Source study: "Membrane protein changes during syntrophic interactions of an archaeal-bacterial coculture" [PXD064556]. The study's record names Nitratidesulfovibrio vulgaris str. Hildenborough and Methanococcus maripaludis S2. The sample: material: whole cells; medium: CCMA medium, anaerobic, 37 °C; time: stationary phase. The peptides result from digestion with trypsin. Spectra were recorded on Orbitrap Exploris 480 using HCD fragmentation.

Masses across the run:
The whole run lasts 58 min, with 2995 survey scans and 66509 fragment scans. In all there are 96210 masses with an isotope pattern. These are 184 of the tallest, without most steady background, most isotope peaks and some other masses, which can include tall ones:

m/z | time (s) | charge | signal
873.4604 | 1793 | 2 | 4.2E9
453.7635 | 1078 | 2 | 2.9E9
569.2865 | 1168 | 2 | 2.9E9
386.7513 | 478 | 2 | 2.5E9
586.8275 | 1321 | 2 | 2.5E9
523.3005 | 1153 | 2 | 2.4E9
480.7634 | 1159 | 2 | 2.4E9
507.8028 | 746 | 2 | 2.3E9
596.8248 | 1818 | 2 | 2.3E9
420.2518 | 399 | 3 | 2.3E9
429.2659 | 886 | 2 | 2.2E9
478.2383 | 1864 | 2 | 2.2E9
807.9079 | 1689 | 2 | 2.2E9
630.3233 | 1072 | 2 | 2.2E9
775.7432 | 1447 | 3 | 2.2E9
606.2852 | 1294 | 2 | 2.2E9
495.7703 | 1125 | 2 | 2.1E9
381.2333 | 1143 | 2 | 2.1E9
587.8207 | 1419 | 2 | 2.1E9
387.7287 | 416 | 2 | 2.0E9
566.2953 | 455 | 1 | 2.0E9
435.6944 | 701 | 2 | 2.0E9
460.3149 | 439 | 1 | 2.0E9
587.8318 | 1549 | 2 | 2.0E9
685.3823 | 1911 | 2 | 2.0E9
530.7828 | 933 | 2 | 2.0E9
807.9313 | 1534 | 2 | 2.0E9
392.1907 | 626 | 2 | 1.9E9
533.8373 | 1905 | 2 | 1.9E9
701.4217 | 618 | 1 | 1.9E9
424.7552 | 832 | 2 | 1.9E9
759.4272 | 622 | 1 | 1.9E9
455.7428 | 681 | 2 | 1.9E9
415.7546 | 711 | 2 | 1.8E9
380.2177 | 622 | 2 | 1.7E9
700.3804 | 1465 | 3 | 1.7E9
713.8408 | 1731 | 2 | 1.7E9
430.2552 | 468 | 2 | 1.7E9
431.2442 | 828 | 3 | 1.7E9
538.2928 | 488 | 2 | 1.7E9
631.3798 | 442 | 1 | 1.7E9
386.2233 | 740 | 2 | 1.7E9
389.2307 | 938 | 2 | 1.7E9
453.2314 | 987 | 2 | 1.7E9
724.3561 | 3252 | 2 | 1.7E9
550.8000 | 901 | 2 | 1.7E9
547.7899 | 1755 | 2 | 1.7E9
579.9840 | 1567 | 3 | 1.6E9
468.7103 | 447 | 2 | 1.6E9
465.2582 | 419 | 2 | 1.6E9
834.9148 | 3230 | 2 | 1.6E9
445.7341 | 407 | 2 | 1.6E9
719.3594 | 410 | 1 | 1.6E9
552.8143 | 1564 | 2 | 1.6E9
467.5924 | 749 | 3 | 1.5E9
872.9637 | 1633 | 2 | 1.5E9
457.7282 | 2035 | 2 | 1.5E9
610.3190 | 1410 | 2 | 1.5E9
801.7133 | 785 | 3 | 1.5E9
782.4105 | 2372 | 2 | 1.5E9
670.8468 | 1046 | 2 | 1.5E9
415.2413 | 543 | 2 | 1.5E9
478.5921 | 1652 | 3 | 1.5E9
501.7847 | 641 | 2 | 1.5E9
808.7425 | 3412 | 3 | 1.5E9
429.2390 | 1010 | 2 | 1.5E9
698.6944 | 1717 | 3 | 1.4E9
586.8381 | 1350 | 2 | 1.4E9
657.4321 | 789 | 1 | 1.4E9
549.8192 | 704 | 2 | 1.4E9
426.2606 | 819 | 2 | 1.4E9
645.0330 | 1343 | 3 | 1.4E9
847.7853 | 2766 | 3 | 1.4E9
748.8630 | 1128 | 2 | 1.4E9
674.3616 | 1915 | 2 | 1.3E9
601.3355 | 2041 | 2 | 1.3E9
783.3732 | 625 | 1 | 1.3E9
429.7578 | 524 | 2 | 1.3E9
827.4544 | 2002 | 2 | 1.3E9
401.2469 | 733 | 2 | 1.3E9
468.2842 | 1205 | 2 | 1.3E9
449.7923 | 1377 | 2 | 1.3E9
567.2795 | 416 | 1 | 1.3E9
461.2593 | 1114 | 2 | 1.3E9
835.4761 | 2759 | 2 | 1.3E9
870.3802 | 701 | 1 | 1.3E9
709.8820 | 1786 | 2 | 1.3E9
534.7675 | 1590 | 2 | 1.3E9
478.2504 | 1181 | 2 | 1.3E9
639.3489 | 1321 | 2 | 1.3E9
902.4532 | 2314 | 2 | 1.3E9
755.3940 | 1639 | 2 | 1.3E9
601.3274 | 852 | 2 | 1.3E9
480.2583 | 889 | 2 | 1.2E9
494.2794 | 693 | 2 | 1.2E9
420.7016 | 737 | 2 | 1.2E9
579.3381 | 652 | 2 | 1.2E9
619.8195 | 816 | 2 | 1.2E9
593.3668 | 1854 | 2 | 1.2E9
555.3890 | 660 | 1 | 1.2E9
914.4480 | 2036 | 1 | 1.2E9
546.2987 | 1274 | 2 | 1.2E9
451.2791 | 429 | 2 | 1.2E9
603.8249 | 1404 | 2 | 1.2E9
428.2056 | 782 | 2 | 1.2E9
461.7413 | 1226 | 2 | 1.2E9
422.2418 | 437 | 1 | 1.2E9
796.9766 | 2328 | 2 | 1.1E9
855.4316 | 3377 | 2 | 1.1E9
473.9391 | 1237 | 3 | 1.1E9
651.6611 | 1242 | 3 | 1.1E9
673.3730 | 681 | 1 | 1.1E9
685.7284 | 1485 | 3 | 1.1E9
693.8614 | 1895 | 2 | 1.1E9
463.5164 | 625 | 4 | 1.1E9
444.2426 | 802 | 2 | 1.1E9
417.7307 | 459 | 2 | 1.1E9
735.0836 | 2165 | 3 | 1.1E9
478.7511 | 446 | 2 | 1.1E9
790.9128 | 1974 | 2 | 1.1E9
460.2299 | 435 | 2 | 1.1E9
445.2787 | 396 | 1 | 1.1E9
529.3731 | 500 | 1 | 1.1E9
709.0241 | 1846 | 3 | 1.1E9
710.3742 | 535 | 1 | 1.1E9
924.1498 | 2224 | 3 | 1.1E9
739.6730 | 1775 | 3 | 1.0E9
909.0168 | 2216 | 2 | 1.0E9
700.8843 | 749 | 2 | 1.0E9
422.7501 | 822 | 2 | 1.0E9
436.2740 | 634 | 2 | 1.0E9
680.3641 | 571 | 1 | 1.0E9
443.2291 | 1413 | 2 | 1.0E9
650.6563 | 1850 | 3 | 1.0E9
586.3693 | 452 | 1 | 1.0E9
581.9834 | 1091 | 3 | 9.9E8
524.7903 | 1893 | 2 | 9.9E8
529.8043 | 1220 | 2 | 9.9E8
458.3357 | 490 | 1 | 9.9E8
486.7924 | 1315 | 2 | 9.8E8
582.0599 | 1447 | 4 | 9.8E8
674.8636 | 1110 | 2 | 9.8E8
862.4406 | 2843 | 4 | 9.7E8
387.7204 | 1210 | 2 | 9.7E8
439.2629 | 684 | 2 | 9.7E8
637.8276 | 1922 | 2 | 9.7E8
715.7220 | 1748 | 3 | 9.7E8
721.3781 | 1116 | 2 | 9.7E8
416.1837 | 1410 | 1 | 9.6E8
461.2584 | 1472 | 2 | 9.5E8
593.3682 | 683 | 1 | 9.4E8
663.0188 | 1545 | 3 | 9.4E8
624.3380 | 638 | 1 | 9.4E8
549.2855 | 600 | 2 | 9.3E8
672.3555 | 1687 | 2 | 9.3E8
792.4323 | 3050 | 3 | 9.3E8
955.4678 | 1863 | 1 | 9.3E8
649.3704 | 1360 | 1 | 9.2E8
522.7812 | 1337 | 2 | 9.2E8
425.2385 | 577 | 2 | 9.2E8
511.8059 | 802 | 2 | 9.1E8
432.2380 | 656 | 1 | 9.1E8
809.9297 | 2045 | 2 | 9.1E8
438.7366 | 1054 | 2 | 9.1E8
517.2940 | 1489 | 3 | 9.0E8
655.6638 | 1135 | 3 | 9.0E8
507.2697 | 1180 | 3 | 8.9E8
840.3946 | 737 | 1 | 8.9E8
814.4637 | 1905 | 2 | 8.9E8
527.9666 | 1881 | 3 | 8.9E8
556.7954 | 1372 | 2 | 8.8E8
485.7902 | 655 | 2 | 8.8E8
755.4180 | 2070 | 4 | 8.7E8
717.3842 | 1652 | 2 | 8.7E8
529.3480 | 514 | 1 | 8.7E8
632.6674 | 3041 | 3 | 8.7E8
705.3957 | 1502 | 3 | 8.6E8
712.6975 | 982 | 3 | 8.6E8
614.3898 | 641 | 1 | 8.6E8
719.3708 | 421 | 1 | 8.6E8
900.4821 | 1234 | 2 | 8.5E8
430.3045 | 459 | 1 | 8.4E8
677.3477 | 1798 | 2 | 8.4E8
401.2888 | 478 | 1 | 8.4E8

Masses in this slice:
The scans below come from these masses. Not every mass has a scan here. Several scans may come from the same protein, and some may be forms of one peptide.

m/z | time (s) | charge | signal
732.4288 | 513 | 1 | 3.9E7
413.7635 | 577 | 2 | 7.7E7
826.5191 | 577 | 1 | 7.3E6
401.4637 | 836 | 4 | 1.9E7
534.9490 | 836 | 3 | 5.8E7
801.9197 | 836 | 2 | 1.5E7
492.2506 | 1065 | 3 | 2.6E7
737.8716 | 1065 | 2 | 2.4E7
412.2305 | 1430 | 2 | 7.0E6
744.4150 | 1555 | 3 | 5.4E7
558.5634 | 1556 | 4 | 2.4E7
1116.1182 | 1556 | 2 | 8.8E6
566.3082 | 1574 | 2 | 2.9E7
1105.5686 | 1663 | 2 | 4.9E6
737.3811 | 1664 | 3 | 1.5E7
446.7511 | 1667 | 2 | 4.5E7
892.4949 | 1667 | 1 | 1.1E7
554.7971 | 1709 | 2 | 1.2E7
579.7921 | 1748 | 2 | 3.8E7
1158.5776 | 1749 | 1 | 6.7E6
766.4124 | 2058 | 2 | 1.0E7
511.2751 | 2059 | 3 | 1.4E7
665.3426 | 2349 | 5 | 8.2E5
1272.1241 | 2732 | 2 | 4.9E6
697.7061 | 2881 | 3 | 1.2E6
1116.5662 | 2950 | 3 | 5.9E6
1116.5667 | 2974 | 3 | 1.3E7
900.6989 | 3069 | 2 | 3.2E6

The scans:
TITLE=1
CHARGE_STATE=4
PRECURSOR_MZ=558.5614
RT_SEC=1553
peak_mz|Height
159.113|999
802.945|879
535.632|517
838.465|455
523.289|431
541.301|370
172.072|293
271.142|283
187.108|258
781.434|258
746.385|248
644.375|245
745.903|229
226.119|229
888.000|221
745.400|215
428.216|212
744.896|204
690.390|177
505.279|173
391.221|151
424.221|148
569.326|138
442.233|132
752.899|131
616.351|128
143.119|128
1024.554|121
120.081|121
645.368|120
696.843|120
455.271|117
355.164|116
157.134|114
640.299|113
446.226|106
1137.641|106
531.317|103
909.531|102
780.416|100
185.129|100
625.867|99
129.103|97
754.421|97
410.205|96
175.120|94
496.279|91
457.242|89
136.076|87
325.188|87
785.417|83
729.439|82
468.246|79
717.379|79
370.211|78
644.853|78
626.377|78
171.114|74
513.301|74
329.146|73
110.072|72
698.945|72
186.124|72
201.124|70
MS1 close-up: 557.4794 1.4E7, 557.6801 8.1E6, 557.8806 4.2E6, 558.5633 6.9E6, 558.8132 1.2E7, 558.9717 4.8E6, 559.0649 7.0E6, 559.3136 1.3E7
Suggested sequence: SVGNVVAPQEIIDKHGAEVLR
Probability: 99%
From: Isoleucine--tRNA ligase (ileS, Q72AR5, Nitratidesulfovibrio vulgaris)
Fragment annotation:
110.07 Imm-H
143.12 internal VA-CO
159.11 a2
171.11 internal VA
172.07 internal GN
175.12 y1
187.11 b2
226.12 b3-H2O
271.14 internal VGN
355.16 internal PQE
370.21 internal VGNV
391.22 y7^2
455.27 y8^2
457.24 b5
468.25 internal PQEI
535.63 y14^3
569.33 y10^2
625.87 y11^2
644.38 y6
690.39 y12^2
745.90 y13-NH3^2
754.42 y13^2
781.43 y7
802.95 y14^2
838.47 y15^2
888.00 y16^2
909.53 y8
1024.55 y9
1137.64 y10

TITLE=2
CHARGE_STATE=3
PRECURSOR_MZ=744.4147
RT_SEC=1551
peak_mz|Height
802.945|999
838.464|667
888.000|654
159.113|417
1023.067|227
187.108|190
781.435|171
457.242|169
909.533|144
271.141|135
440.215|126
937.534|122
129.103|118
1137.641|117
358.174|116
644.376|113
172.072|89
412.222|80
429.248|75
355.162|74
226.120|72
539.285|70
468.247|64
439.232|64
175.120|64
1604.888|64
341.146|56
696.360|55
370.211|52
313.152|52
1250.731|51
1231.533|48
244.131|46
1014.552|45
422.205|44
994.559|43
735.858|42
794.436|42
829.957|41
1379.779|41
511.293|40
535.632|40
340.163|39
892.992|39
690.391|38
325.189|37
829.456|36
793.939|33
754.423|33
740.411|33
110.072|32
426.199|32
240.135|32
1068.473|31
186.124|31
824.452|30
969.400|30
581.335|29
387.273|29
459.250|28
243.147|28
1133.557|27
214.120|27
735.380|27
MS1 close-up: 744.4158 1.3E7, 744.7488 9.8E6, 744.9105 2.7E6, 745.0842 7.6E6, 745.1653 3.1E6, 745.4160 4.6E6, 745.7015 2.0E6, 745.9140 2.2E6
The same neutral mass as scan 1, at another charge and at about the same time. Recurring here: scan 1's y7, y8, y10, y12^2, y13^2, y14^2, y15^2 and y16^2.
Suggested sequence: SVGNVVAPQEIIDKHGAEVLR
Probability: 99%
From: Isoleucine--tRNA ligase (ileS, Q72AR5, Nitratidesulfovibrio vulgaris)
Fragment annotation:
110.07 Imm-H
159.11 a2
172.07 internal GN
175.12 y1
186.12 internal NV-CO
187.11 b2
214.12 internal NV
226.12 b3-H2O
244.13 b3
271.14 internal VGN
340.16 b4-H2O
341.15 b4-NH3
355.16 internal PQE
358.17 b4
370.21 internal VGNV
387.27 y3
426.20 internal APQE
429.25 a5
439.23 b5-H2O
440.22 b5-NH3
457.24 b5
468.25 internal PQEI
539.29 b6-NH3
581.34 internal PQEII
644.38 y6
690.39 y12^2
696.36 internal PQEIID
754.42 y13^2
781.44 y7
793.94 y14-H2O^2
794.44 b15^2
802.95 y14^2
829.46 y15-H2O^2
829.96 y15-NH3^2
838.46 y15^2
888.00 y16^2
909.53 y8
937.53 y17^2
994.56 y18^2
1014.55 y19-NH3^2
1023.07 y19^2
1137.64 y10
1250.73 y11
1379.78 y12
1604.89 y14

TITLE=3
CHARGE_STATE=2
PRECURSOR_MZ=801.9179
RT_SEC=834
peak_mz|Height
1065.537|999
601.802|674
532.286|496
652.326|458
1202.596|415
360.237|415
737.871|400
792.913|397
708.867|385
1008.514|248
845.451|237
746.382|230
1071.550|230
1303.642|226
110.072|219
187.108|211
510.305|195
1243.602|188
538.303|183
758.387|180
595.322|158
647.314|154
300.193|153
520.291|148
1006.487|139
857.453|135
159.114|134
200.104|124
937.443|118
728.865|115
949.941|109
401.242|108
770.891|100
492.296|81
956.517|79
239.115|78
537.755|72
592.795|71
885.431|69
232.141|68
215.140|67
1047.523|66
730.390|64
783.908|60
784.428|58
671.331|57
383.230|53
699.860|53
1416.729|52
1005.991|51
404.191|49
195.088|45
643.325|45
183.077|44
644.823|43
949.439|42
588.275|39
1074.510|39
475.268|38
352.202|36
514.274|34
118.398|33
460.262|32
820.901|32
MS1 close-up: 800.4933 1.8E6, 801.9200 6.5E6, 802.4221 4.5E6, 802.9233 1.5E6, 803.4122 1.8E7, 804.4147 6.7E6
Suggested sequence: SVLTHGYVVDGDGRK
Probability: 99%
From: Isoleucine--tRNA ligase (ileS, Q72AR5, Nitratidesulfovibrio vulgaris)
Fragment annotation:
110.07 Imm-H
159.11 a2
187.11 b2
195.09 internal HG
215.14 internal LT
239.12 internal TH
300.19 b3
352.20 internal LTH
360.24 y3
383.23 b4-H2O
401.24 b4
475.27 y4
510.31 a5
514.27 y5-H2O
520.29 b5-H2O
532.29 y5
538.30 b5
592.80 y11-H2O^2
595.32 b6
601.80 y11^2
643.33 y12-H2O^2
647.31 y6
652.33 y12^2
699.86 y13-H2O^2
708.87 y13^2
728.87 b14^2
730.39 a7
746.38 y7
758.39 b7
792.91 precursor-H2O^2
845.45 y8
857.45 b8
956.52 b9
1008.51 y9
1047.52 y10-H2O
1065.54 y10
1071.55 b10
1202.60 y11
1243.60 b12
1303.64 y12
1416.73 y13

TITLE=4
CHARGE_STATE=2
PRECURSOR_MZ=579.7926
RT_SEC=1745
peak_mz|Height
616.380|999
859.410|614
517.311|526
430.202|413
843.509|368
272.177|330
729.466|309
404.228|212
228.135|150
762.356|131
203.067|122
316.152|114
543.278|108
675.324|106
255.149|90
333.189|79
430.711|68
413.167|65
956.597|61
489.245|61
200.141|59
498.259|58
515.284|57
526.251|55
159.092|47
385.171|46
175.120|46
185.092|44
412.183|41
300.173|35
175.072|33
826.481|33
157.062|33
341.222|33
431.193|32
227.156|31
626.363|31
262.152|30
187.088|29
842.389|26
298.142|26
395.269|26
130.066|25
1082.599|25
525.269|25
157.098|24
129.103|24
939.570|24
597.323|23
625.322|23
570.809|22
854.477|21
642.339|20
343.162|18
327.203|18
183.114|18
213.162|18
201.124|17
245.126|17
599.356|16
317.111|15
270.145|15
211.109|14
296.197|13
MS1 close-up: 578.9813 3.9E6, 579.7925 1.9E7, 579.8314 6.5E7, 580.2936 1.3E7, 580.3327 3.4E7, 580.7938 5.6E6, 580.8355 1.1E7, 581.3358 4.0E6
Suggested sequence: WIPSWGQER
Probability: 85%
From: Isoleucine--tRNA ligase (ileS, Q72AR5, Nitratidesulfovibrio vulgaris)
Fragment annotation:
159.09 Imm-W
175.12 y1
245.13 y4^2
272.18 a2
300.17 b2
489.25 y4
675.32 y5
762.36 y6
842.39 y7-NH3
859.41 y7
Likely also present: SDLNIVLAASR (2+, m/z 579.83): b2 203.07, y2 262.15, b3 316.15, y3 333.19, y4 404.23, y5 517.31, b5 543.28, y6 616.38, y7 729.47, y8 843.51, y9 956.60

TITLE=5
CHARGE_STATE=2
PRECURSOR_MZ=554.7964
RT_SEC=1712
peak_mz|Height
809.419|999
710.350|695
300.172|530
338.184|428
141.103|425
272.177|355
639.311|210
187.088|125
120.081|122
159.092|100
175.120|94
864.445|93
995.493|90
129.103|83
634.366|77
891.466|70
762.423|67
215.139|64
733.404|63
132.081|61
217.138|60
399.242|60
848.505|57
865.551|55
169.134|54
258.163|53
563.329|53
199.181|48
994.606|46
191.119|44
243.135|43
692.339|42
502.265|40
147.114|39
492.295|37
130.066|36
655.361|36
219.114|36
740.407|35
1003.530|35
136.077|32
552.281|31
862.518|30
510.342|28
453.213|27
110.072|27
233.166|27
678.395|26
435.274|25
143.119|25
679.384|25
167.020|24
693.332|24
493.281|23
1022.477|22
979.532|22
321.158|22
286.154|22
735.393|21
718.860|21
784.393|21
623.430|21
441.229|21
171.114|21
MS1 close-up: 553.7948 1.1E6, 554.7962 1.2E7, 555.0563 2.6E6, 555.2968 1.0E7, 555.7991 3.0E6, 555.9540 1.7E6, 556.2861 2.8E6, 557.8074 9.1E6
Suggested sequence: LWVASVDYR
Probability: 99%
From: Isoleucine--tRNA ligase (ileS, Q72AR5, Nitratidesulfovibrio vulgaris)
Fragment annotation:
136.08 Imm-Y
143.12 internal VA-CO
159.09 Imm-W
171.11 internal VA
175.12 y1
258.16 internal WV-CO
272.18 a2
286.15 internal WV
300.17 b2
321.16 y2-NH3
338.18 y2
399.24 b3
453.21 y3
552.28 y4
639.31 y5
692.34 y6-H2O
710.35 y6
809.42 y7
995.49 y8

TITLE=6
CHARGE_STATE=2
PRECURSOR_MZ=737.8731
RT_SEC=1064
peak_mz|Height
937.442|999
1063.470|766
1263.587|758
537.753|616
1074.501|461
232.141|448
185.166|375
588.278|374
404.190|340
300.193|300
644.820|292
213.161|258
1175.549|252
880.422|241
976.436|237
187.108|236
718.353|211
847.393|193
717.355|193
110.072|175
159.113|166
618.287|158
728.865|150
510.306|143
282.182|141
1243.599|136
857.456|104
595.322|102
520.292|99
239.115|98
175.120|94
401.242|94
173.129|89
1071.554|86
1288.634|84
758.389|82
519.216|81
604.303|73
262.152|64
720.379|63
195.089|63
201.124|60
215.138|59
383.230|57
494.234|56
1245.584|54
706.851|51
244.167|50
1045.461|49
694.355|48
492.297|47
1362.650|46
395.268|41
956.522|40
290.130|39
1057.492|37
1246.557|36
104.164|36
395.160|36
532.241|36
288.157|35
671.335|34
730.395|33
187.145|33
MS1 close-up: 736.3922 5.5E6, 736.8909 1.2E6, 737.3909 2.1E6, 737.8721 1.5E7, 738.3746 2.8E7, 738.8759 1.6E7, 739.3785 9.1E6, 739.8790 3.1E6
Relative to scan 3, the neutral mass is about 128.09 Da lighter. The peaks in common include scan 3's b3, b4, b6, b7, b8, b9, b10 and b12. Moved by the same mass: that scan's y3 to 232.14 (y2 here), y5 to 404.19 (y4 here), y6 to 519.22 (y5 here), y7 to 618.29 (y6 here), y8 to 717.36 (y7 here).
Suggested sequence: SVLTHGYVVDGDGR
Probability: 99%
From: Isoleucine--tRNA ligase (ileS, Q72AR5, Nitratidesulfovibrio vulgaris)
Fragment annotation:
110.07 Imm-H
159.11 a2
175.12 y1
187.11 b2
187.15 internal LT-CO
195.09 internal HG
215.14 internal LT
232.14 y2
239.12 internal TH
282.18 b3-H2O
300.19 b3
383.23 b4-H2O
401.24 b4
404.19 y4
519.22 y5
520.29 b5-H2O
537.75 y10^2
588.28 y11^2
595.32 b6
618.29 y6
644.82 y12^2
694.36 y13^2
717.36 y7
728.87 precursor-H2O^2
730.40 a7
758.39 b7
857.46 b8
880.42 y8
937.44 y9
956.52 b9
1071.55 b10
1074.50 y10
1175.55 y11
1243.60 b12
1288.63 y12
Likely also present: IVSLSEENSDQVR (2+, m/z 738.37): b2 213.16, y5 604.30, y6 718.35, y7 847.39, y8 976.44, y9 1063.47, y11 1263.59, y12 1362.65

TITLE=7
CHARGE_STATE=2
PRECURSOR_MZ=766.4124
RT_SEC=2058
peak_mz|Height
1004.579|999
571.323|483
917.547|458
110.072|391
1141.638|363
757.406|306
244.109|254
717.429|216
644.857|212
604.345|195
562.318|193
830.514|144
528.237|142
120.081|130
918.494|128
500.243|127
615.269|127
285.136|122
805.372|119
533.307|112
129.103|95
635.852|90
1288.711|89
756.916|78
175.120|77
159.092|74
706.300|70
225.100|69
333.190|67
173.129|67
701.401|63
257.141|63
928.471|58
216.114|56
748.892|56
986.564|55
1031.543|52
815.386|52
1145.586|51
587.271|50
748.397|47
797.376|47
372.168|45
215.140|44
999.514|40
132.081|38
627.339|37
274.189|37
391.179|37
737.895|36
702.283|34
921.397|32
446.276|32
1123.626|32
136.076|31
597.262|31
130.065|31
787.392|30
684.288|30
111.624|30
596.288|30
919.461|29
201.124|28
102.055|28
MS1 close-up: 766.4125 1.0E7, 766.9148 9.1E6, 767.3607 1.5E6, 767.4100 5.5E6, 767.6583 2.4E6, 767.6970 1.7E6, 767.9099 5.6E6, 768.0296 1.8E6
Suggested sequence: GWFHSSLLASIGTR
Probability: 99%
From: Isoleucine--tRNA ligase (ileS, Q72AR5, Nitratidesulfovibrio vulgaris)
Fragment annotation:
110.07 Imm-H
120.08 Imm-F
159.09 Imm-W
173.13 internal SL-CO
175.12 y1
201.12 internal SL
216.11 a2
225.10 internal HS
244.11 b2
257.14 internal FH-CO
285.14 internal FH
333.19 y3
372.17 internal FHS
391.18 b3
446.28 y4
500.24 a4
528.24 b4
533.31 y5
562.32 y11-H2O^2
571.32 y11^2
587.27 a5
597.26 b5-H2O
604.35 y6
615.27 b5
635.85 y12-H2O^2
644.86 y12^2
684.29 b6-H2O
717.43 y7
737.90 y13^2
757.41 precursor-H2O^2
787.39 a7
797.38 b7-H2O
815.39 b7
830.51 y8
917.55 y9
928.47 b8
986.56 y10-H2O
999.51 b9
1004.58 y10
1123.63 y11-H2O
1141.64 y11
1288.71 y12
Likely also present: EAWNLLVDEEASR (2+, m/z 766.38): y6 706.30, y7 805.37, y9 1031.54, y10 1145.59

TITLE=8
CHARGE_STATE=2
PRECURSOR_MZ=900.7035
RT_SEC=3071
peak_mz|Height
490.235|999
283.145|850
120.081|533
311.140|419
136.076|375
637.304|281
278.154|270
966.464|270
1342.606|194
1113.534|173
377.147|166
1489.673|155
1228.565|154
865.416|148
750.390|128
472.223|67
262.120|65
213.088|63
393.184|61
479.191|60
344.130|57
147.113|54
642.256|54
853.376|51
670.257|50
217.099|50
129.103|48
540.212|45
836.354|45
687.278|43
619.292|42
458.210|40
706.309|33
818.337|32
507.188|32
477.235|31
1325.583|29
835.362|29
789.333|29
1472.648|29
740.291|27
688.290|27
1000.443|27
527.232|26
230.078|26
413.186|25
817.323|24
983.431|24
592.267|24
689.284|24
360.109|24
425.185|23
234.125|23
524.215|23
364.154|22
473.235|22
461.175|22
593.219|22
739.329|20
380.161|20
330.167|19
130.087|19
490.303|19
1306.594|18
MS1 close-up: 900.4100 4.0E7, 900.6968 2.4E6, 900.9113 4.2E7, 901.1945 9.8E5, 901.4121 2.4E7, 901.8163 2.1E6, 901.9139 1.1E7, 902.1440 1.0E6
Suggested sequence: not identified
A peptide near this m/z would explain some peaks: FYFNDFTDLFPDMK (2+, m/z 900.41): y1 147.11, y2 278.15, b2 311.14, y3 393.18, b3 458.21, y4 490.24, y5 637.30, b5 687.28, y6 750.39, y7 865.42, y8 966.46, y9 1113.53, y11 1342.61, y12 1489.67

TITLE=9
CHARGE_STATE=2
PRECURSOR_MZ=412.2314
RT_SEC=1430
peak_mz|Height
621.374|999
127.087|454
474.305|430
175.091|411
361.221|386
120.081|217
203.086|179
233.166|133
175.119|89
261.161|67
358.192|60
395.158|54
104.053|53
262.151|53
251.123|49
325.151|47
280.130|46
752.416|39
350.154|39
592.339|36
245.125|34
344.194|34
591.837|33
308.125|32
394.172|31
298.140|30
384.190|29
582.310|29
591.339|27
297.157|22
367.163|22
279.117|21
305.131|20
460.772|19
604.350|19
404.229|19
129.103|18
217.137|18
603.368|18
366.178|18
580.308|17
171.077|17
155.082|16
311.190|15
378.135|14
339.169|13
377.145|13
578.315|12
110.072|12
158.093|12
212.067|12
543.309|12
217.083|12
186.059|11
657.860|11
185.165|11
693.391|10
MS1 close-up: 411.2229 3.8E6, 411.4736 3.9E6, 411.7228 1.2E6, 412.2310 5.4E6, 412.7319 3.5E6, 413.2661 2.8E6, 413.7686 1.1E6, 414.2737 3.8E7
Suggested sequence: AMFIVSR
Probability: 99%
From: Isoleucine--tRNA ligase (ileS, Q72AR5, Nitratidesulfovibrio vulgaris)
Fragment annotation:
104.05 Imm-M
120.08 Imm-F
158.09 y1-NH3
175.09 a2
175.12 y1
203.09 b2
233.17 internal FI-CO
245.13 y2-NH3
251.12 internal MF-CO
261.16 internal FI
262.15 y2
279.12 internal MF
311.19 y5^2
344.19 y3-NH3
350.15 b3
361.22 y3
474.31 y4
603.37 y5-H2O
604.35 y5-NH3
621.37 y5
752.42 y6

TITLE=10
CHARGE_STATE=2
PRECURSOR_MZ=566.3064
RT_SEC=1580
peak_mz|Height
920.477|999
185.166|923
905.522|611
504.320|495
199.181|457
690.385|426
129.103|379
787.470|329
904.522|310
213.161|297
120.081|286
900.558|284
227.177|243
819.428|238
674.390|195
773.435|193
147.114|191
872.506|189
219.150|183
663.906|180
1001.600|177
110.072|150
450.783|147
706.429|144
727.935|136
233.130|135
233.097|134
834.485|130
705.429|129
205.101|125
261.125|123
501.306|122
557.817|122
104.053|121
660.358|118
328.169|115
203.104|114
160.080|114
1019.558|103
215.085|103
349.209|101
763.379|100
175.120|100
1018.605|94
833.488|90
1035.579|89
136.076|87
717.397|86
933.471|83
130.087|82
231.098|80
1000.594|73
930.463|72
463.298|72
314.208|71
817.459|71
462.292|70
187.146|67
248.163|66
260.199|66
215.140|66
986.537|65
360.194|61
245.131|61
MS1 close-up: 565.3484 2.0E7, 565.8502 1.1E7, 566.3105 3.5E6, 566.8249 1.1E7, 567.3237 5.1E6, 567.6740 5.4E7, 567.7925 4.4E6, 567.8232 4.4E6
Suggested sequence: ATLEGLGSDLR
Probability: 65%
From: Isoleucine--tRNA ligase (ileS, Q72AR5, Nitratidesulfovibrio vulgaris), if the peptide is right
Fragment annotation:
175.12 y1
660.36 y6
717.40 y7

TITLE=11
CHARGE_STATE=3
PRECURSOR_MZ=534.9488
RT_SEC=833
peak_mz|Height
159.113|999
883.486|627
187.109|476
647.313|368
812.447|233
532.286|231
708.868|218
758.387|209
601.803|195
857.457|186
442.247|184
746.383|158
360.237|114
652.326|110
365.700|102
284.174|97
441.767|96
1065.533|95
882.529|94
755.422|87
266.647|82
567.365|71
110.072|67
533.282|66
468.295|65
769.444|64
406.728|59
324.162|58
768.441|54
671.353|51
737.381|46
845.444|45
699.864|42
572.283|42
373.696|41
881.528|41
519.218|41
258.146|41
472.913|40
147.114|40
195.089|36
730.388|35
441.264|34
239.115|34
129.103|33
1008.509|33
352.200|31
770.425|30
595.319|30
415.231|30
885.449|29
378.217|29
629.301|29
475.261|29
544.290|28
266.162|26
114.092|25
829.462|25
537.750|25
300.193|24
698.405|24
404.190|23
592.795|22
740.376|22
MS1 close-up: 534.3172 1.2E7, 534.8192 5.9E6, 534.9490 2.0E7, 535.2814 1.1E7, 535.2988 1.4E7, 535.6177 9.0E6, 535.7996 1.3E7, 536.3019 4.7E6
Same neutral mass as scan 3, at another charge and at about the same time. Recurring here: that scan's y6, y7, y8, y9, y10, y11^2, y12^2 and y13^2.
Suggested sequence: SVLTHGYVVDGDGRK
Probability: 99%
From: Isoleucine--tRNA ligase (ileS, Q72AR5, Nitratidesulfovibrio vulgaris)
Fragment annotation:
110.07 Imm-H
129.10 y1-H2O
147.11 y1
159.11 a2
187.11 b2
195.09 internal HG
239.12 internal TH
266.65 y5^2
300.19 b3
324.16 y6^2
352.20 internal LTH
360.24 y3
373.70 y7^2
472.91 y13^3
475.26 y4
532.29 y5
592.80 y11-H2O^2
595.32 b6
601.80 y11^2
629.30 y6-H2O
647.31 y6
652.33 y12^2
699.86 y13-H2O^2
708.87 y13^2
730.39 a7
740.38 b7-H2O
746.38 y7
758.39 b7
829.46 a8
845.44 y8
857.46 b8
1008.51 y9
1065.53 y10
Likely also present: SVAGGMVAIHK (2+, m/z 535.29): b3 258.15, y2 284.17, y4 468.30, y5 567.37, y6 698.41, y7 755.42, y8 812.45, y9 883.49

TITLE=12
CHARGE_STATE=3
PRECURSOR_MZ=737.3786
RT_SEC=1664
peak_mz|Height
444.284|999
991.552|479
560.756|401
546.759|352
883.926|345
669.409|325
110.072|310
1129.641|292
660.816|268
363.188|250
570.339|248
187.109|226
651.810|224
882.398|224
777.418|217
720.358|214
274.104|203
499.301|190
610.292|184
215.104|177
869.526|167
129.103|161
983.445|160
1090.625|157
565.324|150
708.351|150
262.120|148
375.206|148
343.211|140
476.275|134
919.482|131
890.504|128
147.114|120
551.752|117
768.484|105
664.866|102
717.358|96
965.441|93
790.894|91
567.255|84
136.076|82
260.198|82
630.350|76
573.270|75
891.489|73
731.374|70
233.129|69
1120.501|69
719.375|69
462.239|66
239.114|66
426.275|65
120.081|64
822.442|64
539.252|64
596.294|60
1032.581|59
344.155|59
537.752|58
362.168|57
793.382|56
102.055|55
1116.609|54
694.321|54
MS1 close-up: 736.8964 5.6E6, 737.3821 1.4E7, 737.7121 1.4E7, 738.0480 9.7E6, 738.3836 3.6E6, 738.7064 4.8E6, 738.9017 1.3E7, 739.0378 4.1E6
Suggested sequence: SGEVGHSLDTHVTLFADPSLK
Probability: 99%
From: Isoleucine--tRNA ligase (ileS, Q72AR5, Nitratidesulfovibrio vulgaris)
Fragment annotation:
102.06 Imm-E
110.07 Imm-H
120.08 Imm-F
129.10 y1-H2O
147.11 y1
239.11 internal TH
260.20 y2
274.10 b3
426.28 y4-H2O
444.28 y4
551.75 b11-H2O^2
560.76 b11^2
567.26 b6
610.29 b12^2
630.35 y6
651.81 b13-H2O^2
660.82 b13^2
664.87 y12^2
708.35 b14-H2O^2
717.36 b14^2
731.37 precursor-H2O^3
777.42 y7
790.89 b15^2
822.44 y15^2
882.40 b9
883.93 b17^2
890.50 y8
919.48 y17^2
965.44 b10-H2O
983.45 b10
991.55 y9
1090.63 y10
1120.50 b11

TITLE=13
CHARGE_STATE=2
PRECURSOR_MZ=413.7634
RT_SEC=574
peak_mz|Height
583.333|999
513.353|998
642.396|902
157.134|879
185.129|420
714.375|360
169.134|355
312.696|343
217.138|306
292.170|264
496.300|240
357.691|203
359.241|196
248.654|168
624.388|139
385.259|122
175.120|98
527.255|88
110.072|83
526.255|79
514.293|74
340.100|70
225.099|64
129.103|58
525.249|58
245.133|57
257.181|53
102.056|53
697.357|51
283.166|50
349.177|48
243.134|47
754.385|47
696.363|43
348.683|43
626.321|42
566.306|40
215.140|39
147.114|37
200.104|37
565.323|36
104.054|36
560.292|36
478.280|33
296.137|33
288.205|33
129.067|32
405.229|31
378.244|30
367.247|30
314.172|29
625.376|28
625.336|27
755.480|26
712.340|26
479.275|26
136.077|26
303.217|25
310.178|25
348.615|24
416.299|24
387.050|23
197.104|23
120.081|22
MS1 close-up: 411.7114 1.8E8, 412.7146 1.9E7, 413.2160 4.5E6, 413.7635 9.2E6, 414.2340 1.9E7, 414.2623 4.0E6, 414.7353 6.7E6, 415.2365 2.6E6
Suggested sequence: AIEPLRK
Probability: 99%
From: Isoleucine--tRNA ligase (ileS, Q72AR5, Nitratidesulfovibrio vulgaris)
Fragment annotation:
102.06 Imm-E
129.10 y1-H2O
147.11 y1
157.13 a2
185.13 b2
215.14 internal IE-CO
243.13 internal IE
257.18 y4^2
303.22 y2
312.70 y5-H2O^2
314.17 b3
367.25 internal PLR
378.24 y6^2
416.30 y3
513.35 y4
624.39 y5-H2O
642.40 y5
755.48 y6
Likely also present: LMSHALR (2+, m/z 414.23): y1 175.12, b2 245.13, y2 288.21, y3 359.24, y4 496.30, y5 583.33, y6 714.38

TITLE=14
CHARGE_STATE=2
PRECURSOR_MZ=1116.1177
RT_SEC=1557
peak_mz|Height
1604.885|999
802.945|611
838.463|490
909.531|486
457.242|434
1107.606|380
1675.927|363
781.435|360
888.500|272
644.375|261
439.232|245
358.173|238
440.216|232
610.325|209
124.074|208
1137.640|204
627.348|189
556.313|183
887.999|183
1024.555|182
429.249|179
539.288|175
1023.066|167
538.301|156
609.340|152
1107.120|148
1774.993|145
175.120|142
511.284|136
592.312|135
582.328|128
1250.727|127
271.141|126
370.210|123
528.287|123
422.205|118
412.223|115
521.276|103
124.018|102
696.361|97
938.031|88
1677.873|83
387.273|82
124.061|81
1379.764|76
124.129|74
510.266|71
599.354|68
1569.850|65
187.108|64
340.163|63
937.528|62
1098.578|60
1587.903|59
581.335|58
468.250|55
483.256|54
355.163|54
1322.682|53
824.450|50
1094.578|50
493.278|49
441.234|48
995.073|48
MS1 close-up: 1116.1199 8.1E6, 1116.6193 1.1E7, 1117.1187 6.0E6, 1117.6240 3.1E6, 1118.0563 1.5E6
The same neutral mass as scan 2, at another charge and at about the same time. Recurring here: that scan's y11, y12, y14, y14^2, y15^2, y16^2, y17^2 and y19^2.
Suggested sequence: SVGNVVAPQEIIDKHGAEVLR
Probability: 99%
From: Isoleucine--tRNA ligase (ileS, Q72AR5, Nitratidesulfovibrio vulgaris)
Fragment annotation:
175.12 y1
187.11 b2
271.14 internal VGN
340.16 b4-H2O
355.16 internal PQE
358.17 b4
370.21 internal VGNV
387.27 y3
429.25 a5
439.23 b5-H2O
440.22 b5-NH3
457.24 b5
468.25 internal PQEI
538.30 b6-H2O
539.29 b6-NH3
556.31 b6
581.34 internal PQEII
599.35 a7
609.34 b7-H2O
610.33 b7-NH3
627.35 b7
644.38 y6
696.36 internal PQEIID
781.44 y7
802.95 y14^2
838.46 y15^2
888.00 y16^2
888.50 y16^2 isotope
909.53 y8
937.53 y17^2
938.03 y17^2 isotope
1023.07 y19^2
1024.56 y9
1107.12 precursor-H2O^2
1107.61 precursor-NH3^2
1137.64 y10
1250.73 y11
1379.76 y12
1569.85 b15-H2O
1604.89 y14
1675.93 y15
1774.99 y16

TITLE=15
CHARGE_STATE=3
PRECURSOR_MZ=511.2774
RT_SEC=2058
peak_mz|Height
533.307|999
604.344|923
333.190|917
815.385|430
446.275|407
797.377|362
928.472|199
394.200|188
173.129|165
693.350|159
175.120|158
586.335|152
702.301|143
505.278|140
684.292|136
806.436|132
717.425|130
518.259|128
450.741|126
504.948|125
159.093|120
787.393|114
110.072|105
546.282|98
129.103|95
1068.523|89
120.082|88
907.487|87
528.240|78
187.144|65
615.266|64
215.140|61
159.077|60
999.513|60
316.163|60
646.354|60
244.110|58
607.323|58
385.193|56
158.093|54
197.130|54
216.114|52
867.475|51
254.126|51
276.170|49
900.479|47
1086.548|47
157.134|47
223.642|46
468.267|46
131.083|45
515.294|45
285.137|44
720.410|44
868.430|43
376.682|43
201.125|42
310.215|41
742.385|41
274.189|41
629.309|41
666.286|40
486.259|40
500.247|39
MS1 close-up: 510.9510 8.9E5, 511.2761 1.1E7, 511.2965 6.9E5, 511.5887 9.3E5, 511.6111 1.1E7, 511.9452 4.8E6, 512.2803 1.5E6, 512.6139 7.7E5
The same neutral mass as scan 7, at another charge and at about the same time. The peaks in common include that scan's b8, b9, y1, y3, y4, y5, y6 and y7.
Suggested sequence: GWFHSSLLASIGTR
Probability: 99%
From: Isoleucine--tRNA ligase (ileS, Q72AR5, Nitratidesulfovibrio vulgaris)
Fragment annotation:
110.07 Imm-H
120.08 Imm-F
131.08 internal AS-CO
158.09 y1-NH3
159.08 internal AS
159.09 Imm-W
173.13 internal SL-CO
175.12 y1
201.13 internal SL
216.11 a2
223.64 y4^2
244.11 b2
276.17 y2
285.14 internal FH
316.16 y3-NH3
333.19 y3
446.28 y4
500.25 a4
505.28 precursor-H2O^3
515.29 y5-H2O
528.24 b4
533.31 y5
586.34 y6-H2O
604.34 y6
615.27 b5
684.29 b6-H2O
702.30 b6
717.43 y7
787.39 a7
797.38 b7-H2O
815.39 b7
900.48 a8
928.47 b8
999.51 b9
1068.52 b10-H2O
1086.55 b10
Likely also present: ITLFWANR (2+, m/z 510.79): b2 215.14, y4 546.28, y5 693.35, y6 806.44, y7 907.49

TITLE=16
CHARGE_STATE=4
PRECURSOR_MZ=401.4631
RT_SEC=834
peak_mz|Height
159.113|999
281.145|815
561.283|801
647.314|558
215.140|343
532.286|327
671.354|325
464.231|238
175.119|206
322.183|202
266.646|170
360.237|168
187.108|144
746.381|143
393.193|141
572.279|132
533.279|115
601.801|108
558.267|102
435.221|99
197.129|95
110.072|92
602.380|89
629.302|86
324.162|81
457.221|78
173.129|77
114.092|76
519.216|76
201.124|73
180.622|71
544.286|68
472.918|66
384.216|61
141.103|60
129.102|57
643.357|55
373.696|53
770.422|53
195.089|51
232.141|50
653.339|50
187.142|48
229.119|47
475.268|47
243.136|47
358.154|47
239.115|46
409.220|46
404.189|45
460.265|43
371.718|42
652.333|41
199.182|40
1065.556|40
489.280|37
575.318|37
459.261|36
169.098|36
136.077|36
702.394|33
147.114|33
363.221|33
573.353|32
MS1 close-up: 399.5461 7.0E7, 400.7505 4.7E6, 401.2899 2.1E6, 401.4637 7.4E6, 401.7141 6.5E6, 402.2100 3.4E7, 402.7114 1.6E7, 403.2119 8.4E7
Same neutral mass as scan 11, at another charge and at about the same time. Recurring here: that scan's y5^2, y6, y6^2, y7, y7^2, y11^2, y12^2 and y13^3.
Suggested sequence: SVLTHGYVVDGDGRK
Probability: 99%
From: Isoleucine--tRNA ligase (ileS, Q72AR5, Nitratidesulfovibrio vulgaris)
Fragment annotation:
110.07 Imm-H
129.10 y1-H2O
136.08 Imm-Y
147.11 y1
159.11 a2
169.10 b2-H2O
180.62 y3^2
187.11 b2
195.09 internal HG
197.13 internal LT-H2O
215.14 internal LT
239.12 internal TH
266.65 y5^2
324.16 y6^2
358.15 internal HGY
360.24 y3
373.70 y7^2
409.22 internal LTHG
435.22 y12^3
457.22 internal HGYV
472.92 y13^3
475.27 y4
532.29 y5
533.28 y10^2
601.80 y11^2
629.30 y6-H2O
647.31 y6
652.33 y12^2
746.38 y7

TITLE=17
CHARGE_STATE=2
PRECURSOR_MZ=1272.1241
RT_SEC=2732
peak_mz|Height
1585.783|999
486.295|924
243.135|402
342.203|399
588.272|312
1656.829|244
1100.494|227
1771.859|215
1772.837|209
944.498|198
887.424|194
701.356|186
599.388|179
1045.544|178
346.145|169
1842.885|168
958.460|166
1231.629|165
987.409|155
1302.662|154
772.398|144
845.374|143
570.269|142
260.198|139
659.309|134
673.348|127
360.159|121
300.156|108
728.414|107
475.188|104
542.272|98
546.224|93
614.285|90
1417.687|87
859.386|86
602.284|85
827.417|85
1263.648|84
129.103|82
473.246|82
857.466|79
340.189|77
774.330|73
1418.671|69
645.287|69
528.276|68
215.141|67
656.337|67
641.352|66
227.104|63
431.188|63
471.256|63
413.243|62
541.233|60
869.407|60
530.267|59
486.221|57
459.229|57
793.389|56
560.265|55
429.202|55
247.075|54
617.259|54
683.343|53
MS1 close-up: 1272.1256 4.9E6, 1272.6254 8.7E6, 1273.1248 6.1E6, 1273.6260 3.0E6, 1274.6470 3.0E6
Suggested sequence: LEVMDLADAPADAWTSEELPELK
Probability: 99%
From: Isoleucine--tRNA ligase (ileS, Q72AR5, Nitratidesulfovibrio vulgaris)
Fragment annotation:
129.10 y1-H2O
215.14 a2
227.10 internal PE
243.14 b2
247.08 internal MD
260.20 y2
300.16 internal DLA
340.19 internal ELP
342.20 b3
346.15 internal VMD
360.16 internal EVM
459.23 internal VMDL
473.25 b4
475.19 internal EVMD
486.30 y4
570.27 b5-H2O
588.27 b5
683.34 b6-H2O
701.36 b6
772.40 b7
793.39 y14^2
857.47 y7
869.41 b8-H2O
887.42 b8
944.50 y8
958.46 b9
1045.54 y9
1231.63 y10
1302.66 y11
1417.69 y12
1585.78 y14
1656.83 y15
1771.86 y16
1842.89 y17

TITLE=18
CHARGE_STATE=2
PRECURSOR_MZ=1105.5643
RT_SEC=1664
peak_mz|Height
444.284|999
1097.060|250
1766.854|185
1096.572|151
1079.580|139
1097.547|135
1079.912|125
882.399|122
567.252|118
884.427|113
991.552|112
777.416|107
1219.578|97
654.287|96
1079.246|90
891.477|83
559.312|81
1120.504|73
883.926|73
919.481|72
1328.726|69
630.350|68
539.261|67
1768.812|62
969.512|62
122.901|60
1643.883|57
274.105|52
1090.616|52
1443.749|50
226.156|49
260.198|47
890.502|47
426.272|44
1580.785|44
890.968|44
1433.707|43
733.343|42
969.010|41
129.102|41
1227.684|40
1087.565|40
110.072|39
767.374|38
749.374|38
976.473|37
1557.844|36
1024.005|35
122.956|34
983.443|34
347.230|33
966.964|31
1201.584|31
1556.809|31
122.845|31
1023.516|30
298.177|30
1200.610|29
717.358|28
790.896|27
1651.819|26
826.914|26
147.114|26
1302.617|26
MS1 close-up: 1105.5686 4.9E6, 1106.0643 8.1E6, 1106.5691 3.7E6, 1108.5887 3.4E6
The same neutral mass as scan 12, at another charge and at about the same time. The peaks in common include scan 12's y2, y4, y6, y7, y8, y9, y10 and y17^2.
Suggested sequence: SGEVGHSLDTHVTLFADPSLK
Probability: 99%
From: Isoleucine--tRNA ligase (ileS, Q72AR5, Nitratidesulfovibrio vulgaris)
Fragment annotation:
110.07 Imm-H
129.10 y1-H2O
147.11 y1
260.20 y2
274.11 b3
298.18 internal PSL
347.23 y3
426.27 y4-H2O
444.28 y4
539.26 a6
559.31 y5
567.25 b6
630.35 y6
654.29 b7
717.36 b14^2
767.37 b8
777.42 y7
790.90 b15^2
882.40 b9
883.93 b17^2
884.43 b17^2 isotope
890.50 y8
890.97 y16^2
891.48 y16^2 isotope
919.48 y17^2
966.96 b19-H2O^2
969.01 y18^2
969.51 y18^2 isotope
983.44 b10
991.55 y9
1023.52 b20-H2O^2
1090.62 y10
1096.57 precursor-H2O^2
1097.06 precursor-NH3^2
1120.50 b11
1219.58 b12
1227.68 y11
1302.62 b13-H2O
1328.73 y12
1433.71 b14
1443.75 y13
1580.79 b15
1643.88 y15
1651.82 b16
1766.85 b17

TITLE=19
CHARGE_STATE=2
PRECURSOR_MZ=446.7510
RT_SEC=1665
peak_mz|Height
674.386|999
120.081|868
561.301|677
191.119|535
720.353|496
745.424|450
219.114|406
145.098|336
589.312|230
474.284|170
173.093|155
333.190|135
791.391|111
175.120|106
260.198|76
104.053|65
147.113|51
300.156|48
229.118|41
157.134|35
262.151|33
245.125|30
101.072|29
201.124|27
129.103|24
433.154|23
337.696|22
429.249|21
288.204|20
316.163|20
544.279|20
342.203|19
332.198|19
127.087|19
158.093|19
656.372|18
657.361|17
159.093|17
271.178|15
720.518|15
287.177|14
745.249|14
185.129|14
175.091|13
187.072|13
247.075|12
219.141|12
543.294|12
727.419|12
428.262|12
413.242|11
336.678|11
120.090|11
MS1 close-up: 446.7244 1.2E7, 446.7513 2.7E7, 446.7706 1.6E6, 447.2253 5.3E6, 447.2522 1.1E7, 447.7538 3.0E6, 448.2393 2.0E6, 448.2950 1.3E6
Suggested sequence: FALDLASR
Probability: 99%
From: Isoleucine--tRNA ligase (ileS, Q72AR5, Nitratidesulfovibrio vulgaris)
Fragment annotation:
120.08 Imm-F
157.13 internal AL-CO
158.09 y1-NH3
175.12 y1
185.13 internal AL
191.12 a2
201.12 internal LD-CO
219.11 b2
229.12 internal LD
245.13 y2-NH3
262.15 y2
300.16 internal ALD
316.16 y3-NH3
332.20 b3
333.19 y3
337.70 y6^2
342.20 internal LDL
413.24 internal ALDL
428.26 y4-H2O
429.25 y4-NH3
543.29 y5-H2O
544.28 y5-NH3
561.30 y5
656.37 y6-H2O
657.36 y6-NH3
674.39 y6
727.42 y7-H2O
745.42 y7
Likely also present: TAMDWIR (2+, m/z 446.72): b2 173.09, y2 288.20, y3 474.28, y4 589.31, y5 720.35, y6 791.39

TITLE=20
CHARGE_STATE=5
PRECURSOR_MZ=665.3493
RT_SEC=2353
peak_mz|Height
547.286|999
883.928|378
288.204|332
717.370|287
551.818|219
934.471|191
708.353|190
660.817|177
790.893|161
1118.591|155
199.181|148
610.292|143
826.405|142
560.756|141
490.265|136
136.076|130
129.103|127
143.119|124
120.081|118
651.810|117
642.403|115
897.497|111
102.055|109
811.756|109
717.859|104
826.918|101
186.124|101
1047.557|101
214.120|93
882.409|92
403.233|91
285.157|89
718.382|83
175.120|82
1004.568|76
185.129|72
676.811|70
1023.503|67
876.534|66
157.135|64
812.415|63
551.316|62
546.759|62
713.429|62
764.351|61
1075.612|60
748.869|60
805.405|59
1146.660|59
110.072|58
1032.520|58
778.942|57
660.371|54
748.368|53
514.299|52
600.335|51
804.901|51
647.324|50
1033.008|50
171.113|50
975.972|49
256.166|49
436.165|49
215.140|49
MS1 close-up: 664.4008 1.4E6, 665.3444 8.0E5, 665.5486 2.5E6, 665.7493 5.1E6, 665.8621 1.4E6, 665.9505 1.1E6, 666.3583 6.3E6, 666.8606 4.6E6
Relative to scan 18, the neutral mass is about 1112.60 Da heavier. Recurring here: scan 18's b9, b15^2 and b17^2.
Suggested sequence: SGEVGHSLDTHVTLFADPSLKATLEGLGSDLR
Probability: 90%
From: Isoleucine--tRNA ligase (ileS, Q72AR5, Nitratidesulfovibrio vulgaris)
Fragment annotation:
102.06 Imm-E
110.07 Imm-H
120.08 Imm-F
143.12 internal GL-CO
171.11 internal GL
175.12 y1
215.14 internal TL
288.20 y2
403.23 y3
490.27 y4
547.29 y5
560.76 b11^2
610.29 b12^2
651.81 b13-H2O^2
660.37 y6
660.82 b13^2
708.35 b14-H2O^2
778.94 y15^2
790.89 b15^2
826.41 b16^2
882.41 b9
883.93 b17^2
975.97 b19^2
1023.50 b20-H2O^2
1032.52 b20^2

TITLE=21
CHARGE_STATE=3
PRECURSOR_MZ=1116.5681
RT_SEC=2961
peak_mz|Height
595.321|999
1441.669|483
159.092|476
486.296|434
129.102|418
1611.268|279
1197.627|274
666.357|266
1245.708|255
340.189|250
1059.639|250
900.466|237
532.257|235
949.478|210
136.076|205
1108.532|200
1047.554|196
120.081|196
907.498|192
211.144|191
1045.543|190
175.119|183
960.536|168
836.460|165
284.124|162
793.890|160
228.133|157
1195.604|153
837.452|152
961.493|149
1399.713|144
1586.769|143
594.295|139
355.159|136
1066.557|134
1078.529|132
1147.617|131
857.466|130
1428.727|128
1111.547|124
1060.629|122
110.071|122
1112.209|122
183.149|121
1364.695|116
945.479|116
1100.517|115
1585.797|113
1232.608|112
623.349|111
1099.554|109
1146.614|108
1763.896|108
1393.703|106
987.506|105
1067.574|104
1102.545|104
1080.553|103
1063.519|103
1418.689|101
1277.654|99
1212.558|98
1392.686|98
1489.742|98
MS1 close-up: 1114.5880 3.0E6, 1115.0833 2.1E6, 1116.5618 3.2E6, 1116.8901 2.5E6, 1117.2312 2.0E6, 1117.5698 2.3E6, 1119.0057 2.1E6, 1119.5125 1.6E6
Relative to scan 17, this peptide measures about 804.45 Da heavier. The peaks in common include that scan's y4, y7, y9 and y14.
Suggested sequence: AMFIVSRLEVMDLADAPADAWTSEELPELK
Probability: 90%
From: Isoleucine--tRNA ligase (ileS, Q72AR5, Nitratidesulfovibrio vulgaris)
Fragment annotation:
120.08 Imm-F
129.10 y1-H2O
159.09 Imm-W
486.30 y4
857.47 y7
1045.54 y9
1047.55 b9
1146.61 b10
1147.62 b10 isotope
1277.65 b11
1392.69 b12
1393.70 y25^2
1585.80 y14

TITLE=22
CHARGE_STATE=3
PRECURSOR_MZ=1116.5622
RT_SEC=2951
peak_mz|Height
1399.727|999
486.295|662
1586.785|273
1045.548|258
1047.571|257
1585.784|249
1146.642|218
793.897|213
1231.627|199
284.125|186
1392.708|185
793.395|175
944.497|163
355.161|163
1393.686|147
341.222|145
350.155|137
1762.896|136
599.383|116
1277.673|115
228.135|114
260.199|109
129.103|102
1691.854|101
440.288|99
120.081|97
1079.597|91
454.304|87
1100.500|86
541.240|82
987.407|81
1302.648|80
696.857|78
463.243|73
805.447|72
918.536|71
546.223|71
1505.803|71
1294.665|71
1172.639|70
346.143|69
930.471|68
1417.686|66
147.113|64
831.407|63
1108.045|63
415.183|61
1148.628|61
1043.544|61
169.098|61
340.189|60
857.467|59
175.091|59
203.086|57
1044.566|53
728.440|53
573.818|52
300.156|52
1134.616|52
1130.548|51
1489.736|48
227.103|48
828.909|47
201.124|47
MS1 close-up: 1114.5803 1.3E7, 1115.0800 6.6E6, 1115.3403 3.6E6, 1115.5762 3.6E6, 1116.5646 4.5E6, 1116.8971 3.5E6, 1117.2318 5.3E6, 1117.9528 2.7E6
Same precursor as scan 21 and at about the same time. Recurring here: that scan's b9, b11, b12, y4, y7, y9, y14 and y25^2.
Suggested sequence: AMFIVSRLEVMDLADAPADAWTSEELPELK
Probability: 99%
From: Isoleucine--tRNA ligase (ileS, Q72AR5, Nitratidesulfovibrio vulgaris)
Fragment annotation:
120.08 Imm-F
129.10 y1-H2O
147.11 y1
169.10 internal AP
175.09 a2
203.09 b2
227.10 internal PE
260.20 y2
284.13 internal DAP
300.16 internal DLA
340.19 internal ELP
346.14 internal VMD
350.16 b3
355.16 internal ADAP
415.18 internal DLAD
463.24 b4
486.30 y4
541.24 internal PADAW
573.82 b10^2
599.38 y5
696.86 b12^2
793.40 y14^2
793.90 y14^2 isotope
805.45 b7
828.91 y15^2
857.47 y7
918.54 b8
930.47 b17^2
944.50 y8
1045.55 y9
1047.57 b9
1146.64 b10
1231.63 y10
1277.67 b11
1392.71 b12
1393.69 y25^2
1417.69 y12
1505.80 b13
1585.78 y14
1586.79 y14 isotope
1691.85 b15
1762.90 b16

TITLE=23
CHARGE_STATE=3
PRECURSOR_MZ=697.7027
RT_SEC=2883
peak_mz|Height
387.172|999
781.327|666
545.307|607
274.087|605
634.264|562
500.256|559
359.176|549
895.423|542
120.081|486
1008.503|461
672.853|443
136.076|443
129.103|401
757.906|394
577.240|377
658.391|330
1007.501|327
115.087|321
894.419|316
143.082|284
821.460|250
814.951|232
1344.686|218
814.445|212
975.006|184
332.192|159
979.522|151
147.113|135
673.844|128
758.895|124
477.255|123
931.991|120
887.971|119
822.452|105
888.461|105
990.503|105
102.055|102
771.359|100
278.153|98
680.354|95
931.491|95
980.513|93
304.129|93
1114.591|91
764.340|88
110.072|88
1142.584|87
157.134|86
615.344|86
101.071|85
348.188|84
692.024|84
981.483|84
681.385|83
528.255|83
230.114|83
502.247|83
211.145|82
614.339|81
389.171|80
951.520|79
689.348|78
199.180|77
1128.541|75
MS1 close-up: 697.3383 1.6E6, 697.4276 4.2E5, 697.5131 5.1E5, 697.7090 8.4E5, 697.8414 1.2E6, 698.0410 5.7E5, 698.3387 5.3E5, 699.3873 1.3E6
Suggested sequence: no confident match

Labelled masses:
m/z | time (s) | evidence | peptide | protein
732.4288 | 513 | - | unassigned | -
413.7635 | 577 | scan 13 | AIEPLRK | ileS
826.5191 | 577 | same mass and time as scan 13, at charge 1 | AIEPLRK | ileS
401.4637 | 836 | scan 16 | SVLTHGYVVDGDGRK | ileS
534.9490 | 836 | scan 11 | SVLTHGYVVDGDGRK | ileS
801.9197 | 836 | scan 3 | SVLTHGYVVDGDGRK | ileS
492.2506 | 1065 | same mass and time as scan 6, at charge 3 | SVLTHGYVVDGDGR | ileS
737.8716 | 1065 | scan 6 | SVLTHGYVVDGDGR | ileS
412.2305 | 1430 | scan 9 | AMFIVSR | ileS
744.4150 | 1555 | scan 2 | SVGNVVAPQEIIDKHGAEVLR | ileS
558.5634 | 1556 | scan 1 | SVGNVVAPQEIIDKHGAEVLR | ileS
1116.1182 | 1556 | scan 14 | SVGNVVAPQEIIDKHGAEVLR | ileS
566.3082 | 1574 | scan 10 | ATLEGLGSDLR (uncertain) | ileS, if the peptide is right
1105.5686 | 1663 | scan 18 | SGEVGHSLDTHVTLFADPSLK | ileS
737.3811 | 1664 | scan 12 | SGEVGHSLDTHVTLFADPSLK | ileS
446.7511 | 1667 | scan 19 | FALDLASR | ileS
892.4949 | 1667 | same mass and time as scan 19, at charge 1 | FALDLASR | ileS
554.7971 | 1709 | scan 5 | LWVASVDYR | ileS
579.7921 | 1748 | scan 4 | WIPSWGQER | ileS
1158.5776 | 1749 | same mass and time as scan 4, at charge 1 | WIPSWGQER | ileS
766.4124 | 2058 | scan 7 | GWFHSSLLASIGTR | ileS
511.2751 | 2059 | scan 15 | GWFHSSLLASIGTR | ileS
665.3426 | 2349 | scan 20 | SGEVGHSLDTHVTLFADPSLKATLEGLGSDLR | ileS
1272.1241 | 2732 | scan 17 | LEVMDLADAPADAWTSEELPELK | ileS
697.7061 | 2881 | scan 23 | unassigned | -
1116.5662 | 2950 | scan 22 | AMFIVSRLEVMDLADAPADAWTSEELPELK | ileS
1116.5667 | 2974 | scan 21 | AMFIVSRLEVMDLADAPADAWTSEELPELK | ileS
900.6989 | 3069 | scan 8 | unassigned | -

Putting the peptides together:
- Scans 1, 2, 3, 4, 5, 6, 7, 9, 11, 12, 13, 14, 15, 16, 17, 18, 19, 20, 21 and 22: 13 peptides of Isoleucine--tRNA ligase (ileS, Q72AR5, Nitratidesulfovibrio vulgaris). These scans cover residues 441-449, 573-586, 593-607, 611-640, 691-698 and 827-895 of its 938 residues. Scan 10 may belong here too.